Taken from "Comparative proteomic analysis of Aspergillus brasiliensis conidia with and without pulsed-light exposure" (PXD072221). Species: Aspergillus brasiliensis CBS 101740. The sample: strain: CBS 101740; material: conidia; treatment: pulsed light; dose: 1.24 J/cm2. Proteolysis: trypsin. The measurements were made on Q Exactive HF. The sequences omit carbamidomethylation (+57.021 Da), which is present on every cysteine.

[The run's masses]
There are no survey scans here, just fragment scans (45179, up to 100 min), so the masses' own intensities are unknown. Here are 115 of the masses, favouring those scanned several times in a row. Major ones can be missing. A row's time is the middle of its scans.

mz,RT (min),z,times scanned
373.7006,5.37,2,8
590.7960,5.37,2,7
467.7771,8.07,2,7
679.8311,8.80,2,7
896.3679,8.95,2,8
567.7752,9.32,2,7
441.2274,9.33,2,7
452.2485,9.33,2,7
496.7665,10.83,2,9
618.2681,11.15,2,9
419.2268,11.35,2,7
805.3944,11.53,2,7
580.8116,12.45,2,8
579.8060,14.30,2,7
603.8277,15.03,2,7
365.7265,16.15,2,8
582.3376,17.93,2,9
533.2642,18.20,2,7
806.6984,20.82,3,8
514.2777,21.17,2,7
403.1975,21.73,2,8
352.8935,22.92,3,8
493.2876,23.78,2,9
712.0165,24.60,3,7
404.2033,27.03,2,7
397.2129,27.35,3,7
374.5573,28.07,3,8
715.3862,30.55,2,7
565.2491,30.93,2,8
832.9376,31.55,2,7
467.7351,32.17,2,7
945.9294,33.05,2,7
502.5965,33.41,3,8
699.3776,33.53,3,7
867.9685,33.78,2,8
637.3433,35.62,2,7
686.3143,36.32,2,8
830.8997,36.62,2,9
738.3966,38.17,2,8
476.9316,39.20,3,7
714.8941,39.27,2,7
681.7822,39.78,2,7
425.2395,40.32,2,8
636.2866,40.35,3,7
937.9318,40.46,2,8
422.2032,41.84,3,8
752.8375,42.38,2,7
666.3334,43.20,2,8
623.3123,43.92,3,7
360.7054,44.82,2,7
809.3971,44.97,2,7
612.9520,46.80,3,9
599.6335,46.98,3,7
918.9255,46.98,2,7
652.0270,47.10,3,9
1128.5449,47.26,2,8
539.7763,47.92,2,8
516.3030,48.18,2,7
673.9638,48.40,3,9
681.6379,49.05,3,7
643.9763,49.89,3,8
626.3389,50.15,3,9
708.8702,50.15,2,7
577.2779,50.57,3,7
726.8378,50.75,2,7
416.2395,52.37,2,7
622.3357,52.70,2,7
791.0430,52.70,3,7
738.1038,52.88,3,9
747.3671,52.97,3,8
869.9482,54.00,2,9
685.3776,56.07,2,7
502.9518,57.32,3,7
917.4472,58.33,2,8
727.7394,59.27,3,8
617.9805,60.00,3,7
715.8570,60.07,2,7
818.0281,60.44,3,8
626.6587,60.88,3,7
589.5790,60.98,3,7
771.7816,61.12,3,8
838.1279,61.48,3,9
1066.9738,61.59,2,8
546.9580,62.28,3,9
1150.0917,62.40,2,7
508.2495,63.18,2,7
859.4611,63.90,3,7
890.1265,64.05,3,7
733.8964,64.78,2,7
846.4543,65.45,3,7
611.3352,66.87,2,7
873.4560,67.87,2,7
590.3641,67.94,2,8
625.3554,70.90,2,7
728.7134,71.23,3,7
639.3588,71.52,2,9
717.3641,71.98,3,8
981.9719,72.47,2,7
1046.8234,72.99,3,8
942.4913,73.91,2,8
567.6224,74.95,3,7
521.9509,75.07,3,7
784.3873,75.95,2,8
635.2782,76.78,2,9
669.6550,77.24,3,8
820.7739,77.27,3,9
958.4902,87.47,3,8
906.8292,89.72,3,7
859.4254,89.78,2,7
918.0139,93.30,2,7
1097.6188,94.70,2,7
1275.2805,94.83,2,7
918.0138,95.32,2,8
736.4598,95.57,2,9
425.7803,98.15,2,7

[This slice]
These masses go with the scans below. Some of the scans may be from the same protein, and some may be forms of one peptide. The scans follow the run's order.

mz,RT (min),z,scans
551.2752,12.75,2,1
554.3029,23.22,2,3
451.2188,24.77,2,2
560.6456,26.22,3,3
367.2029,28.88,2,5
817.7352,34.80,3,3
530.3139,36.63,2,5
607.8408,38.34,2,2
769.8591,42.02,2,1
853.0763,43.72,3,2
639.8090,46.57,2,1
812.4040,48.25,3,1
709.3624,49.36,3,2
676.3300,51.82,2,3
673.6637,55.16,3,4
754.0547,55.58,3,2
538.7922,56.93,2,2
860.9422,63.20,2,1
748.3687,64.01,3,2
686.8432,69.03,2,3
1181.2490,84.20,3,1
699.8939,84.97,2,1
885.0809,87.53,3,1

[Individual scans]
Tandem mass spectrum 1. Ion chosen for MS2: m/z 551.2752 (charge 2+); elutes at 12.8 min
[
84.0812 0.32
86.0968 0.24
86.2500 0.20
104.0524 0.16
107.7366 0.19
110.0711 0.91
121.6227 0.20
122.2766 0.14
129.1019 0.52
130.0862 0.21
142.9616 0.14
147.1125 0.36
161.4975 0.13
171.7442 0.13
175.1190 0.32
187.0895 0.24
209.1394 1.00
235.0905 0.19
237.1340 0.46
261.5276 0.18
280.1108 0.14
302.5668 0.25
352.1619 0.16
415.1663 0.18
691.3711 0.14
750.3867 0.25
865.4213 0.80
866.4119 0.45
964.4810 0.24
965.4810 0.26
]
Plausible peptides:
- HVDFVQNSR 99%
Fragment annotation: y1 (175.1190), y6 (750.3867), y7 (865.4213), y8 (964.4810), b2 (237.1340), b3 (352.1619), a2 (209.1394), Imm-H (110.0711), y8 isotope (965.4810)

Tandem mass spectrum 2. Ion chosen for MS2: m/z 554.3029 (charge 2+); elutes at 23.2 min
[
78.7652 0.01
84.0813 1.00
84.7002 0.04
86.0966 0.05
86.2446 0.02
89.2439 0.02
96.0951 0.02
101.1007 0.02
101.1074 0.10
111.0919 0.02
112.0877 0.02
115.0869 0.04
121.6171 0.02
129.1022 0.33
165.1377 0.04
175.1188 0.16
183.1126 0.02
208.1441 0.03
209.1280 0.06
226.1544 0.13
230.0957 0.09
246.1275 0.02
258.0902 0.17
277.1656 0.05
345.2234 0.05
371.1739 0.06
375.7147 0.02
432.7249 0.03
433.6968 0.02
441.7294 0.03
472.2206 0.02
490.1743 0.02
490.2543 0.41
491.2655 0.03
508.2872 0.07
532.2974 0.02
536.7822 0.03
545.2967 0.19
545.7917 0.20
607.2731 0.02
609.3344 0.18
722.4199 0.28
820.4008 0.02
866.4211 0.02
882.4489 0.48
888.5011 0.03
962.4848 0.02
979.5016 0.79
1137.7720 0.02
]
Plausible peptides:
- KPCLTYGLR 99%
Fragment annotation: y1 (175.1188), y3 (345.2234), y4 (508.2872), y5 (609.3344), y6 (722.4199), y7 (882.4489), y7++ (441.7294), y8 (979.5016), y8++ (490.2543), b2 (226.1544), b7 (820.4008), y4-NH3 (491.2655), y7-H2O++ (432.7249), b2-H2O (208.1441), b2-NH3 (209.1280), a1 (101.1074), p-H2O++ (545.2967), p-NH3++ (545.7917), int(PC-CO) (230.0957), int(PC) (258.0902), int(PCL) (371.1739), int(PCLT) (472.2206), Imm-K-NH3 (84.0813), Imm-L/I (86.0966), Imm-R-NH3 (112.0877)

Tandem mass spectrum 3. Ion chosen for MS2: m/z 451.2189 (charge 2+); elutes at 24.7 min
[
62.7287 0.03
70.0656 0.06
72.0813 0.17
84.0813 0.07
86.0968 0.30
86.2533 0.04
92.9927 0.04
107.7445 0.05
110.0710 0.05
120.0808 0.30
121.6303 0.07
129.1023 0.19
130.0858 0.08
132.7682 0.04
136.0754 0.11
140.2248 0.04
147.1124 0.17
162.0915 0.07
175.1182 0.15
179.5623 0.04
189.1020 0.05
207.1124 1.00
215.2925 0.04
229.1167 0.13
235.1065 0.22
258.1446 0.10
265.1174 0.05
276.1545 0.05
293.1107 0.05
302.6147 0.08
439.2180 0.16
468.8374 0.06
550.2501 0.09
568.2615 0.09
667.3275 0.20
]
Plausible peptides:
- SFVEYEK 99%
Fragment annotation: y1 (147.1124), y2 (276.1545), y3 (439.2180), y4 (568.2615), y5 (667.3275), b2 (235.1065), y1-H2O (129.1023), y1-NH3 (130.0858), y2-H2O (258.1446), y4-H2O (550.2501), a2 (207.1124), int(VE) (229.1167), int(EY-CO) (265.1174), int(EY) (293.1107), Imm-V (72.0813), Imm-K-NH3 (84.0813), Imm-F (120.0808), Imm-Y (136.0754)

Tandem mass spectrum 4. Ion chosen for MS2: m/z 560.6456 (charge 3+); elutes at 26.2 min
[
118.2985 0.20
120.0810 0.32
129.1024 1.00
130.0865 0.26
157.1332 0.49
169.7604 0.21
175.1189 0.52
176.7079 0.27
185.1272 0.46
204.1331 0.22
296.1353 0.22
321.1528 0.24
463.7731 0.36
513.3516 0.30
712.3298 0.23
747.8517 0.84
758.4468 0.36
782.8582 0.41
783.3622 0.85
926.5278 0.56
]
Plausible peptides:
- TGHFTPIPAGSTPLKR 90%
Fragment annotation: y1 (175.1189), y4 (513.3516), y7 (758.4468), y9 (926.5278), y9++ (463.7731), b3 (296.1353), b6++ (321.1528), Imm-F (120.0810)

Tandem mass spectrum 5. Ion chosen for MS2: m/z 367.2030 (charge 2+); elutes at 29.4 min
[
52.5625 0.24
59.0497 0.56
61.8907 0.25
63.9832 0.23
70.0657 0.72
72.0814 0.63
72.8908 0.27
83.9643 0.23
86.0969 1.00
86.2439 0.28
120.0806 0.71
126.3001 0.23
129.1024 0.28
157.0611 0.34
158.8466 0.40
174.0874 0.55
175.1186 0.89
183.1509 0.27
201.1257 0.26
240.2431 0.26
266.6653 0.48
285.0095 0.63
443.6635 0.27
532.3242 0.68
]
Plausible peptides: none found

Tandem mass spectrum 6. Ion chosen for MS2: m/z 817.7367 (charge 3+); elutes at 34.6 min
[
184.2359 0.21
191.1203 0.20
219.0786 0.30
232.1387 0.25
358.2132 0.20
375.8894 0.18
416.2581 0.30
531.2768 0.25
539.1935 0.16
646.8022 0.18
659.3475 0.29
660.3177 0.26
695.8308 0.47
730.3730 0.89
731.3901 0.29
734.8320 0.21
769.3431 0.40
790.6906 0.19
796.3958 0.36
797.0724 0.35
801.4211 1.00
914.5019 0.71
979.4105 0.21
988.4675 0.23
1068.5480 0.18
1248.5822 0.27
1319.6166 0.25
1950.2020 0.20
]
Plausible peptides:
- VKADRDESSPYAAM(ox)LAAQDVAAR 90%
Fragment annotation: y4 (416.2581), y6 (659.3475), y7 (730.3730), y8 (801.4211), y9 (914.5019), y10++ (531.2768), b9 (988.4675), b11 (1248.5822), b12 (1319.6166), b12++ (660.3177), b13++ (695.8308), b14++ (769.3431), b7-H2O (796.3958), int(AM(ox)) (219.0786)

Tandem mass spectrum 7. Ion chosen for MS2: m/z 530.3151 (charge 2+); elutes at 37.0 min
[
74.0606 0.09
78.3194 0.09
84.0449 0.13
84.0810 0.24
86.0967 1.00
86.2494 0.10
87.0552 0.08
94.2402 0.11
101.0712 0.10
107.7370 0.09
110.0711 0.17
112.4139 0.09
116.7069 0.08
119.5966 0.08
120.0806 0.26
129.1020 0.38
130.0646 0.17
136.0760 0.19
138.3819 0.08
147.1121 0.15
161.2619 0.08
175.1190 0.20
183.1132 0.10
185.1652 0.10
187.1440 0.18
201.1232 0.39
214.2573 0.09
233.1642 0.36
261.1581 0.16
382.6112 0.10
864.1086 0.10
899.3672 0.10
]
Plausible peptides: no peptide assigned

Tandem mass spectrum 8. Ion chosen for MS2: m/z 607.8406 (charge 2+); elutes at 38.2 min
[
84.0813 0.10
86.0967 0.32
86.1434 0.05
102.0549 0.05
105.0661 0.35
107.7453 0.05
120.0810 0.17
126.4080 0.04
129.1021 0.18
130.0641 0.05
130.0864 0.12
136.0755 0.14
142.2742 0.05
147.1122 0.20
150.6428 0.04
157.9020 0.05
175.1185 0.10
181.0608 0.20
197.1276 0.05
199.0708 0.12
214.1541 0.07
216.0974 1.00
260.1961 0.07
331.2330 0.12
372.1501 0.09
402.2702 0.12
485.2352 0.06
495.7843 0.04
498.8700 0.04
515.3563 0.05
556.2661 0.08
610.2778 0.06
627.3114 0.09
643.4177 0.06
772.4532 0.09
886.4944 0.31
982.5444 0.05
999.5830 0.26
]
Plausible peptides:
- SQINEQLAAIK 99%
Fragment annotation: y1 (147.1122), y2 (260.1961), y3 (331.2330), y4 (402.2702), y5 (515.3563), y6 (643.4177), y7 (772.4532), y8 (886.4944), y9 (999.5830), b2 (216.0974), y1-H2O (129.1021), y1-NH3 (130.0864), b2-NH3 (199.0708), int(NEQ) (372.1501), int(QINE) (485.2352), Imm-K-NH3 (84.0813), Imm-L/I (86.0967), Imm-E (102.0549)

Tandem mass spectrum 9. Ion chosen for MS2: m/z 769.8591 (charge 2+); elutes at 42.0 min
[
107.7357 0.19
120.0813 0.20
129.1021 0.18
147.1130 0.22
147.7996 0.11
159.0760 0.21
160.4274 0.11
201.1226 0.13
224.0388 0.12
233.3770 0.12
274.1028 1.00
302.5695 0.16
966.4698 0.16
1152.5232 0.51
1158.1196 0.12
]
Plausible peptides:
- TGDIGEFDSYGHLK 90%
Fragment annotation: y1 (147.1130), y8 (966.4698), y10 (1152.5232), b2 (159.0760), b3 (274.1028), y1-H2O (129.1021), Imm-F (120.0813)

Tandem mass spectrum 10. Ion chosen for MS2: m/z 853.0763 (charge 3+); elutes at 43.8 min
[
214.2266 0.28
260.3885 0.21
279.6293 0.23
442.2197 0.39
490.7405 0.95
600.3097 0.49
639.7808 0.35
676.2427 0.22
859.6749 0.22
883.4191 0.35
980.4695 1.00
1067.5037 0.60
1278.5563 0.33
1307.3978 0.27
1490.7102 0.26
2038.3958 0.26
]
Plausible peptides:
- VAEGEDSHAGPVELVSPPADAPAGER 60%
- none of these 40%
Fragment annotation: y6 (600.3097), y9 (883.4191), y9++ (442.2197), y10 (980.4695), y10++ (490.7405), y11 (1067.5037), b13 (1278.5563), b13++ (639.7808), b15 (1490.7102)

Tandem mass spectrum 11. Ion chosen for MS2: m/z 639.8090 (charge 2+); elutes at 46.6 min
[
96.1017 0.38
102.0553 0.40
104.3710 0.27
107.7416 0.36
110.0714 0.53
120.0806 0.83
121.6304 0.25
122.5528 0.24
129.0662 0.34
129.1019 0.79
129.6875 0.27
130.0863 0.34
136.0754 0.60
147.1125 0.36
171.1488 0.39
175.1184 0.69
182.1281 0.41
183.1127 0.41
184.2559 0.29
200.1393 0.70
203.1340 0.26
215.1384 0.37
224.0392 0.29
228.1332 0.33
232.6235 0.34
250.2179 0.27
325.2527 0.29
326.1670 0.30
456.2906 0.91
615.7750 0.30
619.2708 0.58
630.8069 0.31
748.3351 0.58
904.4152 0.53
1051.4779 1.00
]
Plausible peptides:
- QVFGVEPDMTR 90%
Fragment annotation: y1 (175.1184), y8 (904.4152), y9 (1051.4779), b2 (228.1332), a2 (200.1393), p-H2O++ (630.8069), int(VEP) (326.1670), Imm-E (102.0553), Imm-F (120.0806)

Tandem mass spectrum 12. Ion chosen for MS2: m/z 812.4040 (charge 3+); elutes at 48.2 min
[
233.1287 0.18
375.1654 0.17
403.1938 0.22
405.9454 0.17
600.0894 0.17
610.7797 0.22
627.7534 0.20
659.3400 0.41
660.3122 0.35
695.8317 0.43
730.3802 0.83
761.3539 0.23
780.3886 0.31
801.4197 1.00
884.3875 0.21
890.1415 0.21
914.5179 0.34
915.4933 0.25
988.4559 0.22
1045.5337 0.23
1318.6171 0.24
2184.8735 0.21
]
Against scan 6, the neutral mass is about 16.00 Da lighter. Recurring here: scan 6's b9, b12++, b13++, y6, y7, y8 and y9. Shifted by that mass, divided by the ion's charge: scan 6's b14++ to 761.3539.
Plausible peptides:
- VKADRDESSPYAAMLAAQDVAAR 90%
Fragment annotation: y6 (659.3400), y7 (730.3802), y8 (801.4197), y9 (914.5179), y10 (1045.5337), b9 (988.4559), b12++ (660.3122), b13++ (695.8317), b14++ (761.3539), int(PYAA) (403.1938)

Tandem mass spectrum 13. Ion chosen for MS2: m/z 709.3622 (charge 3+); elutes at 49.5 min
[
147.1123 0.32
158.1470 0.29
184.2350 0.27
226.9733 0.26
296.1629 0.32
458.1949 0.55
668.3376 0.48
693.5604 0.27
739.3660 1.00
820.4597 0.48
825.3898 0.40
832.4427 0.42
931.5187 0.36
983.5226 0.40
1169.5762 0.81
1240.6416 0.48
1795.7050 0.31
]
Plausible peptides:
- RGEDPLAFAGEYGSRPLYK 90%
Fragment annotation: y1 (147.1123), y7 (820.4597), y8 (983.5226), y10 (1169.5762), y11 (1240.6416), b4 (458.1949), b6 (668.3376), b7 (739.3660)

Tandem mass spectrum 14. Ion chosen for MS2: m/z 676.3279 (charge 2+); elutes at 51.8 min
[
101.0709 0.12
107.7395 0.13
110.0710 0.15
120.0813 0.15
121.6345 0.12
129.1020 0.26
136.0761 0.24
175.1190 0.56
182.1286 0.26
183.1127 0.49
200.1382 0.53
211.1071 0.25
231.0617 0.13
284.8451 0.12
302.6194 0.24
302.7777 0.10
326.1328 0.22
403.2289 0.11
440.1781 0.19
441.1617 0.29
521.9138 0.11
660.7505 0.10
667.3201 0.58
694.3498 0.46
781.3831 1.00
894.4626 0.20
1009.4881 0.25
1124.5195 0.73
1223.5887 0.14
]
Plausible peptides:
- QVDDLSGSFIDR 99%
Fragment annotation: y1 (175.1190), y3 (403.2289), y6 (694.3498), y7 (781.3831), y8 (894.4626), y9 (1009.4881), y10 (1124.5195), y11 (1223.5887), b2-NH3 (211.1071), b3-NH3 (326.1328), b4-H2O (440.1781), b4-NH3 (441.1617), a1 (101.0709), a2 (200.1382), p-H2O++ (667.3201), int(DD) (231.0617), Imm-F (120.0813)

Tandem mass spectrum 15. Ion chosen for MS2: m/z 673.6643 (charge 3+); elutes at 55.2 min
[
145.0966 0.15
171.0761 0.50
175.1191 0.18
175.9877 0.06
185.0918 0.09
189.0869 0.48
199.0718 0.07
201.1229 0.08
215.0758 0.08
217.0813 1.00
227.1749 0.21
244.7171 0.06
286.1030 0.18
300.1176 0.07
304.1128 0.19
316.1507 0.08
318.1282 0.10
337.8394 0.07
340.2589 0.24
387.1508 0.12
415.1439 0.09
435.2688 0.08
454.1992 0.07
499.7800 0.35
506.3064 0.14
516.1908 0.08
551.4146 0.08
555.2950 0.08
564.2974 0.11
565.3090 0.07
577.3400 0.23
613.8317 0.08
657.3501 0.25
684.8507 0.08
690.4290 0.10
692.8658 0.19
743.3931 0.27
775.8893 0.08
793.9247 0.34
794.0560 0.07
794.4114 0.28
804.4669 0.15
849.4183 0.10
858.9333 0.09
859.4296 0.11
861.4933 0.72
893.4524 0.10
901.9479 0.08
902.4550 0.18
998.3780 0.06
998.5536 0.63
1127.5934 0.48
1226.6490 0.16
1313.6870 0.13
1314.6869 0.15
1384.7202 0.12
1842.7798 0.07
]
Plausible peptides: no peptide assigned

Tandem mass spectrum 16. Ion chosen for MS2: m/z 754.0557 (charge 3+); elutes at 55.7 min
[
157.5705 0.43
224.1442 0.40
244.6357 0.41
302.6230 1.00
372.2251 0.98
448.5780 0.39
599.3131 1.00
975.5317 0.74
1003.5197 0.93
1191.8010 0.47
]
Plausible peptides:
- WRYPSLSLHGIEGAYSAPGAK 60%
- none of these 40%
Fragment annotation: y4 (372.2251), b8 (1003.5197), b10++ (599.3131)

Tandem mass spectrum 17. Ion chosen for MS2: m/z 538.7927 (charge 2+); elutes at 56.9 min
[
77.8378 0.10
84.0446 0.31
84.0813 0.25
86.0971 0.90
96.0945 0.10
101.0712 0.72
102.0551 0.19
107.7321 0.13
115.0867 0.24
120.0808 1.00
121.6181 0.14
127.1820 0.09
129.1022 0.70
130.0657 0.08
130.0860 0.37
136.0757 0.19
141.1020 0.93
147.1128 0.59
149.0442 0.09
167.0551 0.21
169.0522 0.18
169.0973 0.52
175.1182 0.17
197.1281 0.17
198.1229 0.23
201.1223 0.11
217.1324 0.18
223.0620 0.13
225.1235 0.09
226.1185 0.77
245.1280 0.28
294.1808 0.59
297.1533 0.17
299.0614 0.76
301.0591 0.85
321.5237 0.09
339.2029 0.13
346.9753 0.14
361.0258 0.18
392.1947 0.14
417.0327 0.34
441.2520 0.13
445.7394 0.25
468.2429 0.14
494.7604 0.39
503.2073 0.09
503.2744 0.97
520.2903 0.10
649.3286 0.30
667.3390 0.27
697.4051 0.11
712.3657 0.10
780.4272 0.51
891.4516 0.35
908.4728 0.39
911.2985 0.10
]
Plausible peptides:
- APQLEPFFK 99%
Fragment annotation: y1 (147.1128), y2 (294.1808), y3 (441.2520), y5 (667.3390), y6 (780.4272), y7 (908.4728), y8++ (503.2744), b2 (169.0973), b3 (297.1533), y1-H2O (129.1022), y1-NH3 (130.0860), y4-H2O (520.2903), y5-H2O (649.3286), y7-NH3 (891.4516), y7-H2O++ (445.7394), y8-NH3++ (494.7604), a2 (141.1020), int(PQ-CO) (198.1229), int(PF-CO) (217.1324), int(PQ) (226.1185), int(PF) (245.1280), int(PQL) (339.2029), int(PFF) (392.1947), int(PQLE) (468.2429), int(PQLEPF) (712.3657), Imm-E-H2O (84.0446), Imm-K-NH3 (84.0813), Imm-L/I (86.0971), Imm-Q (101.0712), Imm-E (102.0551), Imm-F (120.0808)

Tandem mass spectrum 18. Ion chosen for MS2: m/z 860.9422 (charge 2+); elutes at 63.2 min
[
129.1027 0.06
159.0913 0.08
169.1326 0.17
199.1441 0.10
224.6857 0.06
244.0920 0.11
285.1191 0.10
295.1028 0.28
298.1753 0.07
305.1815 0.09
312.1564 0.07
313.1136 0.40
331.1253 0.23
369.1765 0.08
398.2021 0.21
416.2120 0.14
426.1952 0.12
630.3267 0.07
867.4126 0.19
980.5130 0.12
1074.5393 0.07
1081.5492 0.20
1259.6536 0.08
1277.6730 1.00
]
Plausible peptides:
- EGGSIPVTLSFEQATGK 90%
Fragment annotation: y3 (305.1815), y8 (867.4126), y9 (980.5130), y10 (1081.5492), y12 (1277.6730), b3 (244.0920), b4 (331.1253), y1-H2O (129.1027), y12-H2O (1259.6536), y12-H2O++ (630.3267), b4-H2O (313.1136), b5-H2O (426.1952), int(SIP) (298.1753)

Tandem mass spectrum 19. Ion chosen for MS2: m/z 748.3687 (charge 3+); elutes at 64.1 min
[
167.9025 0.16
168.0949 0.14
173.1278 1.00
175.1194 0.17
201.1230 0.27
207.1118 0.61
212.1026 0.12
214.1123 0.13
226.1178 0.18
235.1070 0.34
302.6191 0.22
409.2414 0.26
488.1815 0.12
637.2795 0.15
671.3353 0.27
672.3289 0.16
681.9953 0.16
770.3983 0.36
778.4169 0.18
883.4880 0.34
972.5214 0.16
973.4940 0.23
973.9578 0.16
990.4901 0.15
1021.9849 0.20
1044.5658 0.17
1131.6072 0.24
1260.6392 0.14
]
Plausible peptides:
- TVPNM(ox)ESEDVNKLVFDYVK 90%
Fragment annotation: y3 (409.2414), y5 (671.3353), y6 (770.3983), y7 (883.4880), y17++ (1021.9849), b2 (201.1230), a2 (173.1278), int(PN) (212.1026), int(PNM(ox)E) (488.1815)

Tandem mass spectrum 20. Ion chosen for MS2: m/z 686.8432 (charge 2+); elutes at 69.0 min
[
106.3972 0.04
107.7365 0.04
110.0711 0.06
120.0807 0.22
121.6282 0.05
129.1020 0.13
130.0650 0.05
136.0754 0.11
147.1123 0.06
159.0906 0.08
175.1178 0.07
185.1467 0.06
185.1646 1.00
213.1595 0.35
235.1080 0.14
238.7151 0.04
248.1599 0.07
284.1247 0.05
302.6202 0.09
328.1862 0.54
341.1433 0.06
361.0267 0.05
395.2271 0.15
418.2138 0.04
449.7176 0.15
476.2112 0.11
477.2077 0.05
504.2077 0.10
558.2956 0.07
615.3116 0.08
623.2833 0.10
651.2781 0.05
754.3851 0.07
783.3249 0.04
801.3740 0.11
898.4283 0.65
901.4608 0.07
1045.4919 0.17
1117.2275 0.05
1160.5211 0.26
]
Plausible peptides:
- LVDFPDAGYFTK 99%
Fragment annotation: y1 (147.1123), y2 (248.1599), y3 (395.2271), y4 (558.2956), y5 (615.3116), y7 (801.3740), y8 (898.4283), y8++ (449.7176), y9 (1045.4919), y10 (1160.5211), b2 (213.1595), b3 (328.1862), y1-H2O (129.1020), a2 (185.1646), int(PDA) (284.1247), int(PDAG) (341.1433), int(PDAGY) (504.2077), int(PDAGYF) (651.2781), Imm-F (120.0807), Imm-Y (136.0754)

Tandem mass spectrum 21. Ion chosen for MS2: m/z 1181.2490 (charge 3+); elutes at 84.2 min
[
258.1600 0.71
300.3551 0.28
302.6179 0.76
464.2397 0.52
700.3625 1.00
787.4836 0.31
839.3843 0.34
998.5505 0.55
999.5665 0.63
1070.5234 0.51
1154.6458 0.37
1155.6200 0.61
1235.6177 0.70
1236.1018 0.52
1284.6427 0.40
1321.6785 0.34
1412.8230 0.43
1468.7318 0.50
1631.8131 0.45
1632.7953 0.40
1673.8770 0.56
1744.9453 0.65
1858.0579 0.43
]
Plausible peptides:
- WVEGGLLEGEPVNANDLDYALENDLIHVSETK with an M+2 precursor 60%
- none of these 40%
Fragment annotation: y4 (464.2397), y6 (700.3625), y10 (1155.6200), y11 (1284.6427), y14 (1631.8131), y22++ (1235.6177), b10 (1070.5234), a2 (258.1600)

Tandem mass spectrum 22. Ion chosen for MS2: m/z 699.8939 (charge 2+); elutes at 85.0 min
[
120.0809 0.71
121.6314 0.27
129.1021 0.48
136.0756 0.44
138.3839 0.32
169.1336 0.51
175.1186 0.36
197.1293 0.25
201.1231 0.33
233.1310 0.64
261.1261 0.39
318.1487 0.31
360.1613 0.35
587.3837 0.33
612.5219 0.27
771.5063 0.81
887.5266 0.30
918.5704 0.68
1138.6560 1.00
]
Plausible peptides:
- M(ox)LGYFSIIGLLR 90%
Fragment annotation: y1 (175.1186), y7 (771.5063), y8 (918.5704), y10 (1138.6560), b2 (261.1261), b3 (318.1487), b2-CH4SO (197.1293), a2 (233.1310), int(SI) (201.1231), Imm-F (120.0809), Imm-Y (136.0756)

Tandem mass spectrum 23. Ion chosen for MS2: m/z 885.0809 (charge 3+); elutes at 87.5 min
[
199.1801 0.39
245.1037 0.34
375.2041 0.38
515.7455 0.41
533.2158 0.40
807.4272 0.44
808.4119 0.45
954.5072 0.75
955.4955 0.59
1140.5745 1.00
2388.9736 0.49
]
Plausible peptides:
- NFLM(ox)TAGFPGADM(ox)GAWFLDSVAFR 60%
- none of these 40%
Fragment annotation: y7 (807.4272), y8 (954.5072), y9 (1140.5745), b3 (375.2041)

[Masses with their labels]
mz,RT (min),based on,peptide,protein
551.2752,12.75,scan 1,HVDFVQNSR,tRNA-binding domain-containing protein (A0A1L9U5C9)
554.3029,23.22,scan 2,KPCLTYGLR,Peptidase M20 dimerisation domain-containing protein (A0A1L9V3I0)
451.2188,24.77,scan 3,SFVEYEK,AMP-dependent synthetase/ligase domain-containing protein (A0A1L9UJP5)
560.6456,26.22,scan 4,TGHFTPIPAGSTPLKR,H/ACA ribonucleoprotein complex subunit CBF5 (A0A1L9UB51)
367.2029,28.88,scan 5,unknown,-
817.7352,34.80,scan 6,VKADRDESSPYAAM(ox)LAAQDVAAR,40S ribosomal protein S14 (A0A1L9UWW5)
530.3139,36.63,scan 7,unknown,-
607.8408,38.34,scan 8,SQINEQLAAIK,Eukaryotic translation initiation factor 3 subunit L (A0A1L9UJP0)
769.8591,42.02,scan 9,TGDIGEFDSYGHLK,AMP-dependent synthetase/ligase domain-containing protein (A0A1L9UJP5)
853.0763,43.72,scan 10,VAEGEDSHAGPVELVSPPADAPAGER (uncertain),"tRNA-binding domain-containing protein (A0A1L9U5C9), if the peptide is right"
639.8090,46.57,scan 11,QVFGVEPDMTR,Peptidase M20 dimerisation domain-containing protein (A0A1L9V3I0)
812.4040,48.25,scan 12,VKADRDESSPYAAMLAAQDVAAR,40S ribosomal protein S14 (A0A1L9UWW5)
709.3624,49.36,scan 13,RGEDPLAFAGEYGSRPLYK,Eukaryotic translation initiation factor 3 subunit L (A0A1L9UJP0)
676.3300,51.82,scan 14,QVDDLSGSFIDR,Peptidase M20 dimerisation domain-containing protein (A0A1L9V3I0)
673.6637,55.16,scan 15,unknown,-
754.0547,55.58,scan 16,WRYPSLSLHGIEGAYSAPGAK (uncertain),"Peptidase M20 dimerisation domain-containing protein (A0A1L9V3I0), if the peptide is right"
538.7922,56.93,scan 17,APQLEPFFK,Peptidase M20 dimerisation domain-containing protein (A0A1L9V3I0)
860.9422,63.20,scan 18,EGGSIPVTLSFEQATGK,Peptidase M20 dimerisation domain-containing protein (A0A1L9V3I0)
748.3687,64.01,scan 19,TVPNM(ox)ESEDVNKLVFDYVK,Peptidase M20 dimerisation domain-containing protein (A0A1L9V3I0)
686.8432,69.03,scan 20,LVDFPDAGYFTK,AMP-dependent synthetase/ligase domain-containing protein (A0A1L9UJP5)
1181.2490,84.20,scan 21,WVEGGLLEGEPVNANDLDYALENDLIHVSETK with an M+2 precursor (uncertain),"Eukaryotic translation initiation factor 3 subunit L (A0A1L9UJP0), if the peptide is right"
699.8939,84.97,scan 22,M(ox)LGYFSIIGLLR,Eukaryotic translation initiation factor 3 subunit L (A0A1L9UJP0)
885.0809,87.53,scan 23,NFLM(ox)TAGFPGADM(ox)GAWFLDSVAFR (uncertain),"AMP-dependent synthetase/ligase domain-containing protein (A0A1L9UJP5), if the peptide is right"

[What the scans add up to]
- Scans 2, 11, 14, 17, 18 and 19: 6 peptides of Peptidase M20 dimerisation domain-containing protein (ASPBRDRAFT_37634, A0A1L9V3I0). These scans cover residues 2-22, 203-211, 344-362 and 403-430 of its 477 residues. Scan 16 may belong here too.
- Scans 3, 9 and 20: 3 peptides of AMP-dependent synthetase/ligase domain-containing protein (ASPBRDRAFT_43208, A0A1L9UJP5). These scans cover residues 119-125, 495-506 and 544-557 of its 703 residues. Scan 23 may belong here too.
- Scans 8, 13 and 22: 3 peptides of Eukaryotic translation initiation factor 3 subunit L (ASPBRDRAFT_65600, A0A1L9UJP0). These scans cover residues 164-205 of its 476 residues. Scan 21 may belong here too.